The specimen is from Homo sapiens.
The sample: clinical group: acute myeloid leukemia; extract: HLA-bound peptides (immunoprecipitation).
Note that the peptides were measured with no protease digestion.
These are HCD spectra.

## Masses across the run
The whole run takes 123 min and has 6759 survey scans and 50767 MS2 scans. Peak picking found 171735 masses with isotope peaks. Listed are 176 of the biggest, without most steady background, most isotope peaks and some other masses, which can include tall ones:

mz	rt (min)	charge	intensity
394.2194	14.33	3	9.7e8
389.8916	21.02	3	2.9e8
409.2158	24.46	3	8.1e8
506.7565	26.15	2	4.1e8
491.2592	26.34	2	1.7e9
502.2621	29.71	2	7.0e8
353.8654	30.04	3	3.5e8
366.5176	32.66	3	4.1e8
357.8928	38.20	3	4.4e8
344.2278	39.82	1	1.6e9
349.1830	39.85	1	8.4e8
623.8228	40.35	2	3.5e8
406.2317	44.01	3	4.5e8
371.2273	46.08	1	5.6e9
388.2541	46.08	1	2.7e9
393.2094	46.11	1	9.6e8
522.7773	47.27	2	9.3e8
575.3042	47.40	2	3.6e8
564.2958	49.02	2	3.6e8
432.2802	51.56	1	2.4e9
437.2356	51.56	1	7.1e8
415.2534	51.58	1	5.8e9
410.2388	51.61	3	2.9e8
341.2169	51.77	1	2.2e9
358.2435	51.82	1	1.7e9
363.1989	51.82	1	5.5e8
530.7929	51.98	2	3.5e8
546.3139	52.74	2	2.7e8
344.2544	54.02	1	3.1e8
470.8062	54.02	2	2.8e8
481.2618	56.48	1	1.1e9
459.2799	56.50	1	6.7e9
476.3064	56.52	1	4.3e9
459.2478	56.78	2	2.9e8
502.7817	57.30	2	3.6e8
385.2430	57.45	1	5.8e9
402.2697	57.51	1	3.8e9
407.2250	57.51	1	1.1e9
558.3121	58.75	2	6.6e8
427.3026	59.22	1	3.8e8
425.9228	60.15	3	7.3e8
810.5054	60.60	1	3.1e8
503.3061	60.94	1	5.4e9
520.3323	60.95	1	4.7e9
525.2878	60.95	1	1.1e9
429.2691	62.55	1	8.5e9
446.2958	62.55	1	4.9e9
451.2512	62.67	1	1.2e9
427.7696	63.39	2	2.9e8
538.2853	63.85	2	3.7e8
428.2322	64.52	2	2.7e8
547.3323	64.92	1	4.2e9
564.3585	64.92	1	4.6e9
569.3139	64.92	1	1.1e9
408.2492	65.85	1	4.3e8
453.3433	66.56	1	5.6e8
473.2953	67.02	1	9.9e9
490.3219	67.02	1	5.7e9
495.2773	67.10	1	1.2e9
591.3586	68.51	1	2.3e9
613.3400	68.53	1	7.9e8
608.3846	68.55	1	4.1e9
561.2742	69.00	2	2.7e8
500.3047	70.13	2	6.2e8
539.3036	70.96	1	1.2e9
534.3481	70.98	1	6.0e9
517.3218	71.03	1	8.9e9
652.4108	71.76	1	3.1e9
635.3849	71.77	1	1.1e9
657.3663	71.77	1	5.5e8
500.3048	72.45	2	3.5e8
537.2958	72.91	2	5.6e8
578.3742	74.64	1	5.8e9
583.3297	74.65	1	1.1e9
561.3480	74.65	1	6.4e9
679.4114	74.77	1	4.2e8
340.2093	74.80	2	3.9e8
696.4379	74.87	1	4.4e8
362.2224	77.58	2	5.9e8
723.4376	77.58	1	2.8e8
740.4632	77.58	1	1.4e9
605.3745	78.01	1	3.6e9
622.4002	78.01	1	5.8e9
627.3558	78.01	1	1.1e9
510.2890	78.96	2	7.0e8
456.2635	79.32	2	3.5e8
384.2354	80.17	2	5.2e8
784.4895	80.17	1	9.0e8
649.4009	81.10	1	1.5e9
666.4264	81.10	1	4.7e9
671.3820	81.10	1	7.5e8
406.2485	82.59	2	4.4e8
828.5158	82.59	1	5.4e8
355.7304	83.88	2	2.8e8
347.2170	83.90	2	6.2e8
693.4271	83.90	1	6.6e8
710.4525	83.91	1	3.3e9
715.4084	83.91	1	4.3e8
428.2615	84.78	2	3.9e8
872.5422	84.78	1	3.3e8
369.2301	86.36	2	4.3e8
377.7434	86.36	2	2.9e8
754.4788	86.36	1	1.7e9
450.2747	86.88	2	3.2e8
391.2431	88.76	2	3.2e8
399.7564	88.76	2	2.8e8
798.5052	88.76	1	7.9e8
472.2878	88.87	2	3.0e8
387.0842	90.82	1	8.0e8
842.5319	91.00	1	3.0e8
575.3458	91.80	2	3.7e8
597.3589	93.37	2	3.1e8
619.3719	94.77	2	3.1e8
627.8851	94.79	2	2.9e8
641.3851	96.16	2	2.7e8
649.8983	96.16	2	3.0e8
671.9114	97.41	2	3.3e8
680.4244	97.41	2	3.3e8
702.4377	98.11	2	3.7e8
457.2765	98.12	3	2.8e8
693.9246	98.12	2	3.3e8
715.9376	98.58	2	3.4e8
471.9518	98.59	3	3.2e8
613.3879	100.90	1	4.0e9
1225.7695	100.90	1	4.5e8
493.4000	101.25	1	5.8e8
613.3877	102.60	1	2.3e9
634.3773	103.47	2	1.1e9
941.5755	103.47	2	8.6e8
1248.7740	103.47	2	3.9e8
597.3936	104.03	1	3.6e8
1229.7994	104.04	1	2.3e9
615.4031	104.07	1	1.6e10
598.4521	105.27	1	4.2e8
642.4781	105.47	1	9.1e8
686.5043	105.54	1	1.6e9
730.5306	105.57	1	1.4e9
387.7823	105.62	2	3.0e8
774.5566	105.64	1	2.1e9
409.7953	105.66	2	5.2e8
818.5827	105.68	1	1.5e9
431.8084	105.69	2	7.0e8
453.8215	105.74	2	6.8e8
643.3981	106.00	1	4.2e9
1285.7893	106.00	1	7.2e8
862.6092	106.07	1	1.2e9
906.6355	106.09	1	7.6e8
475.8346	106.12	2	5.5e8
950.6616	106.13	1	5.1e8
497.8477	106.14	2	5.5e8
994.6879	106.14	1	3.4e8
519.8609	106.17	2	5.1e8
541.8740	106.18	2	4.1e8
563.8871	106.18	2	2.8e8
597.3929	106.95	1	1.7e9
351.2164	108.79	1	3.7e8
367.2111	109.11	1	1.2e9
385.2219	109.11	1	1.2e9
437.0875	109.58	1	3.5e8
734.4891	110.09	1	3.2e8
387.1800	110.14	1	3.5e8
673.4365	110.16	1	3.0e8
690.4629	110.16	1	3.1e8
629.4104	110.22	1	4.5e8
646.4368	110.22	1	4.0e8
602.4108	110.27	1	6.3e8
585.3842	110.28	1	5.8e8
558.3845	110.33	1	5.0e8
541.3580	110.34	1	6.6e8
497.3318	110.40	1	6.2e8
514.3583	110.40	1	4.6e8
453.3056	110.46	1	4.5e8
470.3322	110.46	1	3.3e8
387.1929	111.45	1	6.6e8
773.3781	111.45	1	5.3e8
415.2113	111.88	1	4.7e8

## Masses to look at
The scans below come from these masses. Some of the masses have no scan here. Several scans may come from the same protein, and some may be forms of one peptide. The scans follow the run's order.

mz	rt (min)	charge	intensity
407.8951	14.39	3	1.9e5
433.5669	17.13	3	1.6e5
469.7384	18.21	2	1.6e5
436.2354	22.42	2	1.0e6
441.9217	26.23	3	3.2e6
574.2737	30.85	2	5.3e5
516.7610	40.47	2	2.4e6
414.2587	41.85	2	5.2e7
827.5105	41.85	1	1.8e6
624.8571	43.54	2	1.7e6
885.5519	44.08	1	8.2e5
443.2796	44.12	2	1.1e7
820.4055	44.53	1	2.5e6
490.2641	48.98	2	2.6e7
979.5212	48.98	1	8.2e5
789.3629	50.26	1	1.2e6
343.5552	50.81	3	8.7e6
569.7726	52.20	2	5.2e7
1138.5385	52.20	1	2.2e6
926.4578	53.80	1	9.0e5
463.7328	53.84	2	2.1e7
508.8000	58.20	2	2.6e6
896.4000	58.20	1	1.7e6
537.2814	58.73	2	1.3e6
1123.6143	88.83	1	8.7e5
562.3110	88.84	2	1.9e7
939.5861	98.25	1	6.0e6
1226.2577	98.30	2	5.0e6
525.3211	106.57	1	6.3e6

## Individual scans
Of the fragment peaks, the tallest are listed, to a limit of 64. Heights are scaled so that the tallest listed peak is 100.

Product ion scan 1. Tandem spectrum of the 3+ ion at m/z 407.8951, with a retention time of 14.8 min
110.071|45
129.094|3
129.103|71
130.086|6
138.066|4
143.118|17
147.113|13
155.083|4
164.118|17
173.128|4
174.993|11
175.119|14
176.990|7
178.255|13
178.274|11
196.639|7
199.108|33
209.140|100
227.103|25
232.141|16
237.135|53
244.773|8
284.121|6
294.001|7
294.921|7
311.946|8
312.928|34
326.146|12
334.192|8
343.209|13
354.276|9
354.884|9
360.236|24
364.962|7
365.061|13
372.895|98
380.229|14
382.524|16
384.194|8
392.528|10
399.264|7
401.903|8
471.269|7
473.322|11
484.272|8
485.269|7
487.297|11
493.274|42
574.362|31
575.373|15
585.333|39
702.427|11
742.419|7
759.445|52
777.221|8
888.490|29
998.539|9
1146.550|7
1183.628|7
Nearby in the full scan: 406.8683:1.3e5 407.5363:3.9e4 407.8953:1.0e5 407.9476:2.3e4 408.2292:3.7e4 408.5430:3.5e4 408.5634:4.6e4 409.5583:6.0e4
First choice: HVPEGQTIKGR
Posterior probability: 99%
Ions assigned:
mz,ion
110.07,imm. H
175.12,y1
199.11,internal-PE-CO
209.14,a2
227.10,internal-PE
232.14,y2
237.14,b2
334.19,b3
343.21,y3-NH3
360.24,y3
380.23,y7++
473.32,y4
484.27,y9-H2O++
493.27,y9++
574.36,y5
702.43,y6
742.42,y7-NH3
759.45,y7
888.49,y8

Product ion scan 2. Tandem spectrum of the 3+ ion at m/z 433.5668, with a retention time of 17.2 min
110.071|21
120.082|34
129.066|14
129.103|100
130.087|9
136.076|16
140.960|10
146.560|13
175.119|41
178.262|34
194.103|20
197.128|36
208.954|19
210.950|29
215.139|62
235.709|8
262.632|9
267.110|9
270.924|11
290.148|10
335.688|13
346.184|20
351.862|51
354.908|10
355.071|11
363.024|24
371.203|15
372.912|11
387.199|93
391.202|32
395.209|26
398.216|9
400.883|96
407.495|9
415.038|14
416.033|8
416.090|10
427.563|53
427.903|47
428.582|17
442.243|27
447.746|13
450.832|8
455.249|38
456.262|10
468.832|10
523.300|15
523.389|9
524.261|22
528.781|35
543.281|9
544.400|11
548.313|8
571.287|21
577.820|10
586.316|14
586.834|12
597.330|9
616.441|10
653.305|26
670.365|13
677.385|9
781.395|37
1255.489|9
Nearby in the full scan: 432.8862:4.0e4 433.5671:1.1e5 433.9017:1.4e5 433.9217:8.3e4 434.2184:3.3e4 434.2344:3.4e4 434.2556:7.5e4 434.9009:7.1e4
First choice: EIFKKEHPDR
Posterior probability: 99%
Ions assigned:
mz,ion
110.07,imm. H
120.08,imm. F
175.12,y1
194.10,y3++
215.14,a2
262.63,y4++
290.15,y2
387.20,y3
391.20,y6++
427.56,precursor-H2O+++
447.75,b7-H2O++
455.25,y7++
523.30,internal-KKEH
524.26,y4
528.78,y8++
653.31,y5
781.40,y6

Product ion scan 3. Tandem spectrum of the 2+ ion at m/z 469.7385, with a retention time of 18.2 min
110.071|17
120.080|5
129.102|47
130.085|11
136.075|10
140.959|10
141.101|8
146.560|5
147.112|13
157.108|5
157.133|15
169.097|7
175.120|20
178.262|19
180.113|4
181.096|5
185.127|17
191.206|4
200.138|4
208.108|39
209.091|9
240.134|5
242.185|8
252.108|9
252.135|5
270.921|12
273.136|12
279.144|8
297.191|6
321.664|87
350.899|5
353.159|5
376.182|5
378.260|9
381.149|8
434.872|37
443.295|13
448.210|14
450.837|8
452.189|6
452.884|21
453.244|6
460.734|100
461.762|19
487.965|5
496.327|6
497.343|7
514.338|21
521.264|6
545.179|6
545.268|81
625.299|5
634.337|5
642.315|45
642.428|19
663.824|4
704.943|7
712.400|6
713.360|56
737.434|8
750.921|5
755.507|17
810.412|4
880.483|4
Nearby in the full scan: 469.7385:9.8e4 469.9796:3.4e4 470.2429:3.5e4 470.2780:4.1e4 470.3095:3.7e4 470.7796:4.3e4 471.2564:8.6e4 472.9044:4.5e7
First choice: QPAPPGSER
Posterior probability: 98%
Ions assigned:
mz,ion
141.10,internal-PA-CO
157.11,y1-H2O
169.10,internal-PA
175.12,y1
208.11,b2-H2O
209.09,b2-NH3
252.14,internal-PPG
273.14,y5++
279.14,b3-H2O
321.66,y6++
448.21,y4
460.73,precursor-H2O++
545.27,y5
625.30,y6-NH3
642.32,y6
713.36,y7
810.41,y8
Probably mixed in: ALLKAPAKK, 2+, precursor 470.32. Ions: y1 147.11, b2 185.13, y4 443.30, b5 497.34, y5 514.34, y6 642.43

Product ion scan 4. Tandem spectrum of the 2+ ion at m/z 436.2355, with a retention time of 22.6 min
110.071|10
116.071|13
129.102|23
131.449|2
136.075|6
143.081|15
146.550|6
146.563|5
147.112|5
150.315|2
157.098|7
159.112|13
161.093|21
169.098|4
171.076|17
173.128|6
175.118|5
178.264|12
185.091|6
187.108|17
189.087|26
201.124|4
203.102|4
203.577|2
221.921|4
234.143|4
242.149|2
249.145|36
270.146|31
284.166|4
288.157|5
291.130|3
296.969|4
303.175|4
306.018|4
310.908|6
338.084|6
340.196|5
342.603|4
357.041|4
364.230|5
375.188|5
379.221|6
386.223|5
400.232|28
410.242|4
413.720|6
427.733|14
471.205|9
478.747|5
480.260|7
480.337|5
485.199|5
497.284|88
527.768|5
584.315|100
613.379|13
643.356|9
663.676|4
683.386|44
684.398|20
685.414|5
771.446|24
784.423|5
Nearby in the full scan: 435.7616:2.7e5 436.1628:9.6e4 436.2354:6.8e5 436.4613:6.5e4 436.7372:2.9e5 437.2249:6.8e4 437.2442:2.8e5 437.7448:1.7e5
First choice: STVSPPAGR
Posterior probability: 99%
Ions assigned:
mz,ion
157.10,internal-SP-CO
159.11,internal-VS-CO
161.09,a2
169.10,internal-PA
171.08,b2-H2O
173.13,internal-TV-CO
175.12,y1
185.09,internal-SP
187.11,internal-VS
189.09,b2
201.12,internal-TV
249.15,y5++
270.15,b3-H2O
288.16,b3
303.18,y3
375.19,b4
400.23,y4
480.26,y5-NH3
497.28,y5
584.32,y6
683.39,y7
784.42,y8

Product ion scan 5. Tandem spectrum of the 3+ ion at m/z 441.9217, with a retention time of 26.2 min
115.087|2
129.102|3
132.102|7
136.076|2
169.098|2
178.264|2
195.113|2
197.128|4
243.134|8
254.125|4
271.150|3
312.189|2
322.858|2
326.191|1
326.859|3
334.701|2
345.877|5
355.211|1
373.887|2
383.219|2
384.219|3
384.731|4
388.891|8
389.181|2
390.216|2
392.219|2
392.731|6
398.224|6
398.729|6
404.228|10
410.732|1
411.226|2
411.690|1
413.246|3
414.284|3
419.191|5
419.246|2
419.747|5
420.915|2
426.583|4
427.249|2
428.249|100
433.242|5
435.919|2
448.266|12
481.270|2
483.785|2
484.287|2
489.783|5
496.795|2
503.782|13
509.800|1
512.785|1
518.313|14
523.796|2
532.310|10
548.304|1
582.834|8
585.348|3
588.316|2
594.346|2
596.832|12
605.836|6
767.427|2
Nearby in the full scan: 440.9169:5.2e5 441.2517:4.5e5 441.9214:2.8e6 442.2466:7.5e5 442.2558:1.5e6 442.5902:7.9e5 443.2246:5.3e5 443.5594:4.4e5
First choice: NRVPRSGKPAEL
Posterior probability: 99%
Ions assigned:
mz,ion
132.10,y1
243.13,y2-H2O
254.13,b2-NH3
271.15,b2
312.19,b5++
384.22,b7++
411.23,y4-H2O
435.92,precursor-H2O+++
448.27,b8++
496.80,b9++
523.80,b10-NH3++
532.31,b10++
588.32,b11-NH3++
596.83,b11++
767.43,b7

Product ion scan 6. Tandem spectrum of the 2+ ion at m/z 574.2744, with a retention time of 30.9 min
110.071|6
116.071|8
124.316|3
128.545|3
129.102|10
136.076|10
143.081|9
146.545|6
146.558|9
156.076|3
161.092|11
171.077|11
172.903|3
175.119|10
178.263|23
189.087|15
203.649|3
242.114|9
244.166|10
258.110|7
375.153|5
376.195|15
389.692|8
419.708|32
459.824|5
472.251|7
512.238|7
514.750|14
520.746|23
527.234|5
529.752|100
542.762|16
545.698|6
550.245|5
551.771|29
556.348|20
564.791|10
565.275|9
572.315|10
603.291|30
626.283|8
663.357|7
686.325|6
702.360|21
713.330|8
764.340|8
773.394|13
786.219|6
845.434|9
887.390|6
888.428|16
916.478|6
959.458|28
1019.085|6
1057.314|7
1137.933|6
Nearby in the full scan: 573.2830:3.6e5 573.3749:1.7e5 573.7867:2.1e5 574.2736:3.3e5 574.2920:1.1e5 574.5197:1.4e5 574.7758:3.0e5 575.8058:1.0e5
First choice: STADAVMNNPK
Posterior probability: 99%
Ions assigned:
mz,ion
129.10,y1-H2O
161.09,a2
171.08,b2-H2O
189.09,b2
242.11,b3-H2O
244.17,y2
258.11,internal-ADA
375.15,b4
472.25,y4
565.28,precursor-H2O++
603.29,y5
702.36,y6
773.39,y7
888.43,y8
959.46,y9

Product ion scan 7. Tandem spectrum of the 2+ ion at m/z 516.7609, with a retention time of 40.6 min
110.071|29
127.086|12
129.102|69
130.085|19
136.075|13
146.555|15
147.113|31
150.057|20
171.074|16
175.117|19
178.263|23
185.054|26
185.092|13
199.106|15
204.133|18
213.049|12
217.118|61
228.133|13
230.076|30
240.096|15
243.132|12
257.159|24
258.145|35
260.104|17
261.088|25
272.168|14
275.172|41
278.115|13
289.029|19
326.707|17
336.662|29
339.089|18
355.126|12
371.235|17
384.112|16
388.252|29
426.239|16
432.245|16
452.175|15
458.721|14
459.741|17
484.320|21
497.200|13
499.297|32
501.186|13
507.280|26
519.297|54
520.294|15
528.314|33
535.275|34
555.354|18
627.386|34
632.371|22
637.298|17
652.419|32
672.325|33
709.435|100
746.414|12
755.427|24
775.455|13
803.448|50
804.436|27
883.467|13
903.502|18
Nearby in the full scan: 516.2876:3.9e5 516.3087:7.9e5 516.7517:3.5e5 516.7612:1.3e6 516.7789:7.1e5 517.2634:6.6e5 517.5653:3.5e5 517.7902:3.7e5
First choice: DNGNIMIQK
Posterior probability: 99%
Ions assigned:
mz,ion
129.10,y1-H2O
130.09,y1-NH3
147.11,y1
213.05,b2-NH3
230.08,b2
257.16,y2-H2O
258.15,y2-NH3
275.17,y2
371.24,y3-NH3
384.11,b4-NH3
388.25,y3
497.20,b5-NH3
519.30,y4
632.37,y5
746.41,y6
803.45,y7

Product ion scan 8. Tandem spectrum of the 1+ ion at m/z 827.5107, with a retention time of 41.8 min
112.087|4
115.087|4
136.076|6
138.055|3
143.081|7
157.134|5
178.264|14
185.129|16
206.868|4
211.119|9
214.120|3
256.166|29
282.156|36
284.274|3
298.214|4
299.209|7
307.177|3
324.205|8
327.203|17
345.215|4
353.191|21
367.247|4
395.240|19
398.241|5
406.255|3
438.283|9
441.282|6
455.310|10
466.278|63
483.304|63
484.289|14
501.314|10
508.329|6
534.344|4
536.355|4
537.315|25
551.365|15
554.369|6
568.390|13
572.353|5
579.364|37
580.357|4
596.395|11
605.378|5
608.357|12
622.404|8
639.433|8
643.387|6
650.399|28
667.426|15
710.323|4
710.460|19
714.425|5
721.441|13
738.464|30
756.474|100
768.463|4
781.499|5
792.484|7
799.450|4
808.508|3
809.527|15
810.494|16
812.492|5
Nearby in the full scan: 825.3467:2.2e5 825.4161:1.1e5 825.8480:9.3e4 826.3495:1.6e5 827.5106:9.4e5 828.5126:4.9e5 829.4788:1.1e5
First choice: LAAARLAAA
Posterior probability: 99%
Ions assigned:
mz,ion
112.09,imm. R-NH3
143.08,y2-H2O
157.13,a2
185.13,b2
214.12,y3-H2O
256.17,b3
299.21,a4
327.20,b4
345.22,y4
455.31,a5
466.28,b5-NH3
483.30,b5
484.29,y5-NH3
501.31,y5
572.35,y6
579.36,b6-NH3
639.43,a7
643.39,y7
650.40,b7-NH3
667.43,b7
714.43,y8
721.44,b8-NH3
738.46,b8

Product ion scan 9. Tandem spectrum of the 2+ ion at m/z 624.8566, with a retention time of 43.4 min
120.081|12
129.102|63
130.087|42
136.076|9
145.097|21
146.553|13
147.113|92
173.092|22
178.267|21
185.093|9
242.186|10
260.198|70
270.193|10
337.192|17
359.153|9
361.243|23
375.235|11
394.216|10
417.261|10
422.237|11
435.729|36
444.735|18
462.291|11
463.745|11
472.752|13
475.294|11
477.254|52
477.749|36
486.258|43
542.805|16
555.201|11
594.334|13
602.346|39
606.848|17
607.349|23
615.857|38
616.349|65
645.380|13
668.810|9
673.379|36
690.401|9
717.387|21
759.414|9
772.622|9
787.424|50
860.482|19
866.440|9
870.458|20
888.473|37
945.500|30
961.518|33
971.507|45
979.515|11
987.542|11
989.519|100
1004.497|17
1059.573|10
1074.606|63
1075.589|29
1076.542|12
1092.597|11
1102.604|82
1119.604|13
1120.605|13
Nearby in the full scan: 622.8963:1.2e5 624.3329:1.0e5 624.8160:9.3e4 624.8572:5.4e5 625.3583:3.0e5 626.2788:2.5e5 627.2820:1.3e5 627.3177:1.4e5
First choice: RIFGQANTTLK
Posterior probability: 99%
Ions assigned:
mz,ion
120.08,imm. F
129.10,y1-H2O
130.09,y1-NH3
147.11,y1
242.19,y2-H2O
260.20,y2
270.19,b2
337.19,b6++
361.24,y3
394.22,b7++
417.26,b3
435.73,b8-H2O++
444.74,b8++
462.29,y4
486.26,b9-H2O++
542.81,b10-H2O++
602.35,b5
615.86,precursor-H2O++
616.35,precursor-NH3++
645.38,a6
673.38,b6
787.42,b7
870.46,b8-H2O
888.47,b8
961.52,y9-H2O
971.51,b9-H2O
979.52,y9
989.52,b9
1074.61,y10-H2O
1075.59,y10-NH3
1092.60,y10
1102.60,b10

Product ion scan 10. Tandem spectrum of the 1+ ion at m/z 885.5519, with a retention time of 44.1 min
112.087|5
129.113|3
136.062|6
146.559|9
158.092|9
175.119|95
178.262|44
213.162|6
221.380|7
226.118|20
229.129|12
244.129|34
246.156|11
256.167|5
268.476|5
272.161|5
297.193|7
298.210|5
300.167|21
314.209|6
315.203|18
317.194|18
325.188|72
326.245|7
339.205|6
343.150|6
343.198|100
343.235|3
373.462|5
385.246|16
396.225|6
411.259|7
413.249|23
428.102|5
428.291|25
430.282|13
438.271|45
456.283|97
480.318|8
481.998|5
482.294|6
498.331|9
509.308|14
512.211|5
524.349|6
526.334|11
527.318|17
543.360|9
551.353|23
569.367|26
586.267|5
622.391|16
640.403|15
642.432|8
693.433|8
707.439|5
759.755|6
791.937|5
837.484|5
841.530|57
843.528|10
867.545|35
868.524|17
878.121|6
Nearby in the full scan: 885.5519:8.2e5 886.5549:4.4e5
First choice: AATVIIAAR
Posterior probability: 99%
Ions assigned:
mz,ion
112.09,imm. R-NH3
129.11,imm. R
175.12,y1
213.16,internal-VI
244.13,b3
246.16,y2
256.17,internal-IAA
272.16,internal-ATV
298.21,internal-IIA
314.21,internal-TVI
315.20,a4
317.19,y3
325.19,b4-H2O
326.25,internal-VII
343.20,b4
385.25,internal-ATVI
413.25,y4-NH3
428.29,a5
430.28,y4
438.27,b5-H2O
456.28,b5
526.33,y5-NH3
543.36,y5
551.35,b6-H2O
569.37,b6
622.39,b7-H2O
640.40,b7
642.43,y6
693.43,b8-H2O
867.55,precursor-H2O
868.52,precursor-NH3

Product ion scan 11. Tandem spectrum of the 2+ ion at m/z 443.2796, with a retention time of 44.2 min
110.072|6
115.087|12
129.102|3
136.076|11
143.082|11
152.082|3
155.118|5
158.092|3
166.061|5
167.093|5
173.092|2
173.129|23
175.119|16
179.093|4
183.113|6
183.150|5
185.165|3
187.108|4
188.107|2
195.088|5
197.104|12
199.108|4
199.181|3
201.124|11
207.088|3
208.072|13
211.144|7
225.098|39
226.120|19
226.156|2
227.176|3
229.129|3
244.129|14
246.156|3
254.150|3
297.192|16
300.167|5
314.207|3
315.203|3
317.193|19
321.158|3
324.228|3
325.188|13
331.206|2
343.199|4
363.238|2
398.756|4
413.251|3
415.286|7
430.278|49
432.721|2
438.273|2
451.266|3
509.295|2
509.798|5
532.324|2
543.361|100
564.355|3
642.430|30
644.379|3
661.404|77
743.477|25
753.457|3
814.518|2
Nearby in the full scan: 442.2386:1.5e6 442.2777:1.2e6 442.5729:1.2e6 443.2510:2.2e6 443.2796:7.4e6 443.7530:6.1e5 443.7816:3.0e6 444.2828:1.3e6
The same neutral mass as scan 10, at another charge and at about the same time. Shared peaks include scan 10's b3, b4, y1, y2, y3, y4, y5 and y6.
First choice: AATVIIAAR
Posterior probability: 99%
Ions assigned:
mz,ion
115.09,a2
143.08,b2
158.09,y1-NH3
173.09,internal-AT
173.13,internal-TV-CO
175.12,y1
183.11,internal-TV-H2O
199.18,internal-II-CO
201.12,internal-TV
226.12,b3-H2O
227.18,internal-II
229.13,y2-NH3
244.13,b3
246.16,y2
300.17,y3-NH3
314.21,internal-TVI
315.20,a4
317.19,y3
325.19,b4-H2O
343.20,b4
363.24,y7-H2O++
398.76,y8-H2O++
413.25,y4-NH3
430.28,y4
438.27,b5-H2O
543.36,y5
642.43,y6
743.48,y7
814.52,y8

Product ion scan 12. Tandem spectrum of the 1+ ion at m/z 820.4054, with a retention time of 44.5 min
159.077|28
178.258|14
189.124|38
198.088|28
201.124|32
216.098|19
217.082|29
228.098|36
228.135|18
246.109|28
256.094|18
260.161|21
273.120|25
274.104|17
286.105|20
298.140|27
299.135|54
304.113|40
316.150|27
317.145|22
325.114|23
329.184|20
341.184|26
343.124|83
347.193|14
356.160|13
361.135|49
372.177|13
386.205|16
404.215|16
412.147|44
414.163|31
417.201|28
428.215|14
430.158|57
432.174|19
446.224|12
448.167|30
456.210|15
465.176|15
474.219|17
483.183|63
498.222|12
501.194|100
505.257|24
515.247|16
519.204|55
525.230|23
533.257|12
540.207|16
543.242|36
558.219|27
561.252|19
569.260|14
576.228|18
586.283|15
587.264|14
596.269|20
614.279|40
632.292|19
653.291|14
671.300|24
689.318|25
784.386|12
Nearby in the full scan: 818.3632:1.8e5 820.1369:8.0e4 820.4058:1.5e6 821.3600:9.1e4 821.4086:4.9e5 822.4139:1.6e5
First choice: ISDTGSAGL
Posterior probability: 99%
Ions assigned:
mz,ion
189.12,y2
198.09,internal-GSA-H2O
201.12,b2
216.10,internal-GSA
228.10,internal-TGS-H2O
246.11,internal-TGS
256.09,internal-DTG-H2O
260.16,y3
273.12,internal-GSAG
274.10,internal-DTG
286.11,internal-SDT-H2O
304.11,internal-SDT
316.15,b3
317.15,internal-TGSA
329.18,y4-H2O
347.19,y4
361.14,internal-SDTG
386.21,y5-H2O
404.22,y5
417.20,b4
446.22,a5
456.21,b5-H2O
474.22,b5
505.26,y6
533.26,a6
543.24,b6-H2O
561.25,b6
614.28,b7-H2O
632.29,b7
671.30,b8-H2O
689.32,b8

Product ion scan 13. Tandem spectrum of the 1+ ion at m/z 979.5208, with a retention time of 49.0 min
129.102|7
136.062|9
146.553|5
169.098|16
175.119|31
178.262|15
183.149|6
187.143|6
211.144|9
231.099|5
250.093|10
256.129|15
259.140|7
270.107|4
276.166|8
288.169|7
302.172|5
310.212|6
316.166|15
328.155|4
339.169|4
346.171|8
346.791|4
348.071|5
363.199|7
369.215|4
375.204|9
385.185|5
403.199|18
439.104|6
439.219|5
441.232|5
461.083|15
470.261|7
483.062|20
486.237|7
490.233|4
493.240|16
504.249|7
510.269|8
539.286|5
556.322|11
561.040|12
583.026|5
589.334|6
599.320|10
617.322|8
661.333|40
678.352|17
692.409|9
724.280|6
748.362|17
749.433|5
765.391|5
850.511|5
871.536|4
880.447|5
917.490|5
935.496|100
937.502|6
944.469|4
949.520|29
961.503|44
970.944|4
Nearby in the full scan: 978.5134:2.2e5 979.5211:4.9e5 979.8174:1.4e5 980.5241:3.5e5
First choice: TLSPAFSTR
Posterior probability: 99%
Ions assigned:
mz,ion
175.12,y1
187.14,a2
256.13,internal-SPA
276.17,y2
302.17,b3
316.17,internal-PAF
363.20,y3
369.22,internal-LSPA
403.20,internal-SPAF
470.26,b5
493.24,y4-NH3
504.25,internal-PAFST
510.27,y4
589.33,a6
599.32,b6-H2O
617.32,b6
661.33,y6-NH3
678.35,y6
748.36,y7-NH3
765.39,y7
961.50,precursor-H2O

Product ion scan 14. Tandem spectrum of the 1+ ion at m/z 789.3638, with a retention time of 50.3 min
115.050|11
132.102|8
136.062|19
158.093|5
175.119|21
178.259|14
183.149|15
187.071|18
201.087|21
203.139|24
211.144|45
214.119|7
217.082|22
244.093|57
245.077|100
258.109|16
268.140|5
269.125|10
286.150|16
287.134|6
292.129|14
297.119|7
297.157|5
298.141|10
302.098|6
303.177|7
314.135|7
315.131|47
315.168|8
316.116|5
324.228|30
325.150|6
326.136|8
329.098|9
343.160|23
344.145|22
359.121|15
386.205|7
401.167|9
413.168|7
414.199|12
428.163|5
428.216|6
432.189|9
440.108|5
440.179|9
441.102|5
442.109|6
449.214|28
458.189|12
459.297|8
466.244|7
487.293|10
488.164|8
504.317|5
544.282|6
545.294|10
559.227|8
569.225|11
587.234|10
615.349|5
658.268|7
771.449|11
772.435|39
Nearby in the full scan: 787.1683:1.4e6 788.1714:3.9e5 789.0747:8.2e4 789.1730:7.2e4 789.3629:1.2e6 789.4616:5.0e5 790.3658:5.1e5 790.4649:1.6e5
First choice: DEVGGEAL
Posterior probability: 95%
Ions assigned:
mz,ion
132.10,y1
203.14,y2
214.12,internal-VGG
217.08,a2
244.09,internal-GGE
245.08,b2
258.11,internal-GEA
315.13,internal-GGEA
343.16,internal-EVGG
344.15,b3
401.17,b4
428.22,y5-H2O
440.18,b5-H2O
458.19,b5
545.29,y6
569.23,b6-H2O
587.23,b6
658.27,b7

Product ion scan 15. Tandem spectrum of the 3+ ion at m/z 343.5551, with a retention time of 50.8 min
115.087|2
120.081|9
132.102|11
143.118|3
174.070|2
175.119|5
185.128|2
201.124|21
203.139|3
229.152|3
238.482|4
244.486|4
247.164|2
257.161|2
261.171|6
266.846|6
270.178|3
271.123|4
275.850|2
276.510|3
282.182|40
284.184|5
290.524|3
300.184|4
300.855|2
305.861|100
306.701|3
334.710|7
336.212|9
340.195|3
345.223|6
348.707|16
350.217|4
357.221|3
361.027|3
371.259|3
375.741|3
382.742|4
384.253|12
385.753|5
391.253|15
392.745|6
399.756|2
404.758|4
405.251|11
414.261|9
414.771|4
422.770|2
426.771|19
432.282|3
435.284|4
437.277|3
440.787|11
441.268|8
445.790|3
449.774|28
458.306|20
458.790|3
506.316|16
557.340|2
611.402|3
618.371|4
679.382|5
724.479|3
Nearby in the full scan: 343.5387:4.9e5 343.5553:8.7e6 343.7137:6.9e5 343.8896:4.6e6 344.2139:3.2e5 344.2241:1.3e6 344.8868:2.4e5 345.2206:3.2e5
First choice: MRLRRLAL
Posterior probability: 99%
Ions assigned:
mz,ion
132.10,y1
185.13,y2-H2O
201.12,b3++
203.14,y2
271.12,b2-NH3
348.71,b5-NH3++
357.22,b5++
371.26,y6++
404.76,b6-H2O++
405.25,b6-NH3++
557.34,b4
611.40,y5-NH3
724.48,y6-NH3

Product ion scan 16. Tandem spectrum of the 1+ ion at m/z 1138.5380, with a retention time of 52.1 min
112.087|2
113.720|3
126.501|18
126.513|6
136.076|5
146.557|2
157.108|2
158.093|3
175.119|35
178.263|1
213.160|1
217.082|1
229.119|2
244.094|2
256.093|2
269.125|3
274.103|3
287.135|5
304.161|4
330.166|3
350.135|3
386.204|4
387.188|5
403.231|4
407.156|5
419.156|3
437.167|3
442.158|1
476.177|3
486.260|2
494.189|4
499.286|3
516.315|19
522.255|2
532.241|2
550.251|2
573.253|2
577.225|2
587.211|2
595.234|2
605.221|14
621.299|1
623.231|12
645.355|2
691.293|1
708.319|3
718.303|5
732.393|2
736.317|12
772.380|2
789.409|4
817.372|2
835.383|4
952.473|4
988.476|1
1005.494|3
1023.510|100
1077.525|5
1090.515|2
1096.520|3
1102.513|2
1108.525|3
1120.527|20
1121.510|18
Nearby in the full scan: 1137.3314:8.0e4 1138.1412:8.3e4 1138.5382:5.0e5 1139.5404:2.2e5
First choice: DAYGSELVER
Posterior probability: 99%
Ions assigned:
mz,ion
112.09,imm. R-NH3
136.08,imm. Y
157.11,y1-H2O
175.12,y1
213.16,internal-LV
217.08,internal-SE
229.12,internal-VE
256.09,internal-GSE-H2O
274.10,internal-GSE
304.16,y2
330.17,internal-SEL
350.14,b3
387.19,internal-GSEL
403.23,y3
407.16,b4
437.17,internal-YGSE
476.18,b5-H2O
494.19,b5
516.32,y4
595.23,a6
605.22,b6-H2O
623.23,b6
645.36,y5
708.32,a7
718.30,b7-H2O
732.39,y6
736.32,b7
772.38,y7-NH3
789.41,y7
817.37,b8-H2O
835.38,b8
952.47,y8
1005.49,y9-H2O
1023.51,y9
1120.53,precursor-H2O
1121.51,precursor-NH3

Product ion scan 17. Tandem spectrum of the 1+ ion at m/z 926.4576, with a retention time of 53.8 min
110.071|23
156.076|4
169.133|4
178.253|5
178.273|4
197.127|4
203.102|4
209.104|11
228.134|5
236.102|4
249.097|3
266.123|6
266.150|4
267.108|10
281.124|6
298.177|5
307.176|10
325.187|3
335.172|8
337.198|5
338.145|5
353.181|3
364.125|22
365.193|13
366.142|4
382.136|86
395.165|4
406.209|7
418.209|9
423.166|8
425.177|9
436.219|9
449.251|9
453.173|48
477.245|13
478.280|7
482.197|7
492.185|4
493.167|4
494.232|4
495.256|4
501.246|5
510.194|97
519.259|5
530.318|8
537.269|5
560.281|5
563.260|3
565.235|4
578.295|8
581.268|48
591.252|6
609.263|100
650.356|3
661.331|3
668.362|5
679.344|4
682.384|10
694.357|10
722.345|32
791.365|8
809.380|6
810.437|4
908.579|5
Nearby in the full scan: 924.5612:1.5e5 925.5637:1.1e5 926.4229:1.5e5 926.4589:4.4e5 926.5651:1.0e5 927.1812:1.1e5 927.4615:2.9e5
First choice: DEHAGVISV
Posterior probability: 99%
Ions assigned:
mz,ion
110.07,imm. H
209.10,internal-HA
228.13,internal-AGV
249.10,internal-EH-H2O
266.12,internal-HAG
267.11,internal-EH
338.15,internal-EHA
365.19,internal-HAGV
382.14,b3
395.17,internal-EHAG
425.18,a4
453.17,b4
482.20,a5
492.19,b5-H2O
510.19,b5
581.27,a6
591.25,b6-H2O
609.26,b6
682.38,y7
694.36,a7
722.35,b7
791.37,b8-H2O
809.38,b8

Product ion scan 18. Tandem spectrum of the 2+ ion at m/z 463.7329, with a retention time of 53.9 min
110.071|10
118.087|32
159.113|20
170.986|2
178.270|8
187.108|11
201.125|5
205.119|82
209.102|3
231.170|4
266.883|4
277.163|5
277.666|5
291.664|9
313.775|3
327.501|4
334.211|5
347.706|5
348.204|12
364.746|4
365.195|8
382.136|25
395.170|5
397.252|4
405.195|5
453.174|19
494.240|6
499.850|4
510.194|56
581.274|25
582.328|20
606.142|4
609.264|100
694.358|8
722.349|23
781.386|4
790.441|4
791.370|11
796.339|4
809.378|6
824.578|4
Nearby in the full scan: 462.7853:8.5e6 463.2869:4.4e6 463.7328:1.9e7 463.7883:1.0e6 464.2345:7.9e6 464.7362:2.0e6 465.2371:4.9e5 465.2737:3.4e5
Same neutral mass as scan 17, in a different charge state and at about the same time. Recurring here: that scan's b3, b4, b5, b6, b7 and b8.
First choice: DEHAGVISV
Posterior probability: 99%
Ions assigned:
mz,ion
110.07,imm. H
118.09,y1
187.11,y2-H2O
201.13,internal-IS
205.12,y2
209.10,internal-HA
365.20,internal-HAGV
382.14,b3
395.17,internal-EHAG
405.20,b8++
453.17,b4
510.19,b5
609.26,b6
694.36,a7
722.35,b7
781.39,a8
791.37,b8-H2O
809.38,b8

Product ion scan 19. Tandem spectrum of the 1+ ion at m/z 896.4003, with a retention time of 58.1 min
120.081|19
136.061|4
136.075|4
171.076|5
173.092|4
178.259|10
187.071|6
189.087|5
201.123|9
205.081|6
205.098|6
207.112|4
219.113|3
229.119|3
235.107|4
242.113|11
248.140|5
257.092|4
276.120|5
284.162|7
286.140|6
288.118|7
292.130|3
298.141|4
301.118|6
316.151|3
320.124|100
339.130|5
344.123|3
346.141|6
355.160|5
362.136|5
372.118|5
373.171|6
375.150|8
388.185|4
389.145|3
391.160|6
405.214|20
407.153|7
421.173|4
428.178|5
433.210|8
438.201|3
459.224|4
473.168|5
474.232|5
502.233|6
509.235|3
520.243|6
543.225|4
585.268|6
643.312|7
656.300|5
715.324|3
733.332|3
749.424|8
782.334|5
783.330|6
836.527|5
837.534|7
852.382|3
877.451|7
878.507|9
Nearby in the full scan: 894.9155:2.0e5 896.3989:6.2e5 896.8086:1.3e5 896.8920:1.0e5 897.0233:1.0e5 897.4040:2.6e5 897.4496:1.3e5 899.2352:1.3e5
First choice: FGDLSTADA
Posterior probability: 99%
Ions assigned:
mz,ion
120.08,imm. F
187.07,y2-H2O
205.08,y2
205.10,b2
276.12,y3
286.14,internal-GDL
288.12,internal-TAD
292.13,a3
298.14,internal-DLS-H2O
316.15,internal-DLS
320.12,b3
373.17,internal-GDLS
375.15,internal-STAD
405.21,a4
433.21,b4
502.23,b5-H2O
520.24,b5

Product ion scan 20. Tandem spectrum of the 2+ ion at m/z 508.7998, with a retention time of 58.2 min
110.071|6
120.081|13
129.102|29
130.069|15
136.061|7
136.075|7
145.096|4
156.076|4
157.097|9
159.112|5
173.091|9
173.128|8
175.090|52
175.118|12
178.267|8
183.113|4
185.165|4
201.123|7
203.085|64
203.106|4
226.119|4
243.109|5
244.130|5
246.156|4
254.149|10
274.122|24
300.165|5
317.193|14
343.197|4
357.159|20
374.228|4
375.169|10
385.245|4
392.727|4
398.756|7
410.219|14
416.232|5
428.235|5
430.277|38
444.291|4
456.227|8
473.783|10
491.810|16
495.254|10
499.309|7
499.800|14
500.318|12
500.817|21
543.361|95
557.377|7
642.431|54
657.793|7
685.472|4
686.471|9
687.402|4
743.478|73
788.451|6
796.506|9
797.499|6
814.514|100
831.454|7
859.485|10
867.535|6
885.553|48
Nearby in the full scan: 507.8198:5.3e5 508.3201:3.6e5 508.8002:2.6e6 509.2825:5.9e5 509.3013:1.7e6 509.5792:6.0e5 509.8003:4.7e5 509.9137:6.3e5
Against scan 11, this peptide measures about 131.04 Da heavier. The peaks in common include that scan's y1, y2, y3, y4, y5, y6, y7 and y8. Shifted by that mass: scan 11's b2 to 274.12 (b3 here), b3 to 375.17 (b4 here).
First choice: MAATVIIAAR
Posterior probability: 99%
Ions assigned:
mz,ion
145.10,internal-AT-CO
173.09,internal-AT
173.13,internal-TV-CO
175.09,a2
175.12,y1
183.11,internal-TV-H2O
201.12,internal-TV
203.09,b2
226.12,internal-AAT-H2O
244.13,internal-AAT
246.16,y2
274.12,b3
300.17,y3-NH3
317.19,y3
343.20,internal-AATV
357.16,b4-H2O
375.17,b4
385.25,internal-ATVI
398.76,y8-H2O++
430.28,y4
456.23,b5-H2O
543.36,y5
642.43,y6
743.48,y7
796.51,y8-H2O
814.51,y8
867.54,y9-H2O
885.55,y9

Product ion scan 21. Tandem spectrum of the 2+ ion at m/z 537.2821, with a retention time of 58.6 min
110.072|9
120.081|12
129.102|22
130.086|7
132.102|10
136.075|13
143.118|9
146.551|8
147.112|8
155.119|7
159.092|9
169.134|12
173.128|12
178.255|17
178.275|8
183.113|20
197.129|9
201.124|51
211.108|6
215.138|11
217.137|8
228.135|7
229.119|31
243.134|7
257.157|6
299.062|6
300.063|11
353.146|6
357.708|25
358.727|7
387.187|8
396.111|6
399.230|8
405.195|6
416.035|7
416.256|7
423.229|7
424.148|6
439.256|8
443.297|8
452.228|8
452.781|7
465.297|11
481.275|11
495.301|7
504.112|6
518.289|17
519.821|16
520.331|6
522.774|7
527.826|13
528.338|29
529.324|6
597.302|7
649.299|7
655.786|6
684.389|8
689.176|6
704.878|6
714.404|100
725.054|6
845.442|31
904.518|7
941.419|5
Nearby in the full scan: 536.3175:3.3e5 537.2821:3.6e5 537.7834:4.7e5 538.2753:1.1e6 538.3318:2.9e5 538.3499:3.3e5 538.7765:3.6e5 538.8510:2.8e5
First choice: EVMPVLEEK
Posterior probability: 90%
Ions assigned:
mz,ion
129.10,y1-H2O
130.09,y1-NH3
147.11,y1
201.12,a2
211.11,b2-H2O
229.12,b2
357.71,y6++
387.19,y3-H2O
405.20,y3
423.23,y7++
439.26,internal-PVLE
518.29,y4
714.40,y6
845.44,y7

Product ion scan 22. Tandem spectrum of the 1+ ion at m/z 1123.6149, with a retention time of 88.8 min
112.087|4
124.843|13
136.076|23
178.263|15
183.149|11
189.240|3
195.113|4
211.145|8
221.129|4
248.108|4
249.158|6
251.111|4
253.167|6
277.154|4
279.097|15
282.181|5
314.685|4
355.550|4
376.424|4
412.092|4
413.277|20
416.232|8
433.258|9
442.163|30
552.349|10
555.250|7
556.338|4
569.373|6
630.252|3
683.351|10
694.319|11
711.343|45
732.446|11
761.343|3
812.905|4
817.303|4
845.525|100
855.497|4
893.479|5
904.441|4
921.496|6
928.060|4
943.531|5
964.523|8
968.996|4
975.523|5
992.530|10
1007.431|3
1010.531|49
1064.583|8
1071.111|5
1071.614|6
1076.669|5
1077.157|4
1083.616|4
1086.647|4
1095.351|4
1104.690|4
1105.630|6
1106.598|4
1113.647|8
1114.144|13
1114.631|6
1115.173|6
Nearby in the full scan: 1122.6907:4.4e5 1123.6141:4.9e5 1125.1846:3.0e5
First choice: YDYLRPIAL
Posterior probability: 99%
Ions assigned:
mz,ion
112.09,imm. R-NH3
136.08,imm. Y
183.15,internal-PI-CO
211.15,internal-PI
249.16,internal-YL-CO
277.15,internal-YL
279.10,b2
282.18,internal-PIA
413.28,y4
433.26,internal-YLR
442.16,b3
552.35,y5-NH3
555.25,b4
569.37,y5
683.35,a5
694.32,b5-NH3
711.34,b5
845.53,y7
904.44,b7-NH3
921.50,b7
943.53,y8-NH3
964.52,a8
992.53,b8
1106.60,precursor-NH3

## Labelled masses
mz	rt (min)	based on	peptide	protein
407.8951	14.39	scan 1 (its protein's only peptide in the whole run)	HVPEGQTIKGR	GRK6 (rests on one peptide)
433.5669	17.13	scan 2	EIFKKEHPDR	TKT
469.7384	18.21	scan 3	QPAPPGSER	AKIRIN1
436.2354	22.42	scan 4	STVSPPAGR	FANCA
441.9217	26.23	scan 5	NRVPRSGKPAEL	TKT
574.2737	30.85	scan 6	STADAVMNNPK	HBB of Bos taurus (or a close relative), a contaminant
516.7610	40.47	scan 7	DNGNIMIQK	LAMTOR5
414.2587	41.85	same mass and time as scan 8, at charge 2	LAAARLAAA	PDIA3
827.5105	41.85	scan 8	LAAARLAAA	PDIA3
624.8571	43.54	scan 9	RIFGQANTTLK	ACSL1
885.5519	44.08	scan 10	AATVIIAAR	MLC1
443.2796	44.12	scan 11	AATVIIAAR	MLC1
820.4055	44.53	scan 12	ISDTGSAGL	PDIA3
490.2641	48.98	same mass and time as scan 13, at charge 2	TLSPAFSTR	SND1
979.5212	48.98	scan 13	TLSPAFSTR	SND1
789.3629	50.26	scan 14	DEVGGEAL	HBB of Bos taurus (or a close relative), a contaminant
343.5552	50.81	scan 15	MRLRRLAL	PDIA3
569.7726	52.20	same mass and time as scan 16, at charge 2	DAYGSELVER	ACSL1
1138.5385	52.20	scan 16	DAYGSELVER	ACSL1
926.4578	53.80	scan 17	DEHAGVISV	LAMTOR5
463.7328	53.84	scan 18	DEHAGVISV	LAMTOR5
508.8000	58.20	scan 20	MAATVIIAAR	MLC1
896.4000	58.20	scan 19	FGDLSTADA	HBB of Bos taurus (or a close relative), a contaminant
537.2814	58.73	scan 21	EVMPVLEEK	SND1
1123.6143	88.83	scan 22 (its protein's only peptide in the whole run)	YDYLRPIAL	PPP4R1 (rests on one peptide)
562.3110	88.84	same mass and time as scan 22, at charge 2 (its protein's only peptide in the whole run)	YDYLRPIAL	PPP4R1 (rests on one peptide)
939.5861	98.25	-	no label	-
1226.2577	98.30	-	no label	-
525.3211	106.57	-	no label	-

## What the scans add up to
- Scans 2 and 5: 2 peptides of Transketolase (TKT, P29401). These scans cover residues 349-358 and 590-601 of its 623 residues.
- Scans 6, 14 and 19: 3 peptides of Hemoglobin subunit beta (HBB, P02070, Bos taurus), a common contaminant. These scans cover residues 20-27 and 44-58 of its 145 residues.
- Scans 7, 17 and 18: 2 peptides of Ragulator complex protein LAMTOR5 (LAMTOR5, O43504). These scans cover residues 39-47 and 70-78 of its 91 residues.
- Scans 8, 12 and 15: 3 peptides of Protein disulfide-isomerase A3 (PDIA3, P30101). These scans cover residues 1-8, 16-24 and 39-47 of its 505 residues.
- Scans 9 and 16: 2 peptides of Long-chain-fatty-acid--CoA ligase 1 (ACSL1, P33121). These scans cover residues 228-237 and 376-386 of its 698 residues.
- Scans 10, 11 and 20: 2 peptides of Membrane protein MLC1 (MLC1, Q15049). These scans cover residues 156-165 of its 377 residues.
- Scans 13 and 21: 2 peptides of Staphylococcal nuclease domain-containing protein 1 (SND1, Q7KZF4). These scans cover residues 668-676 and 779-787 of its 910 residues.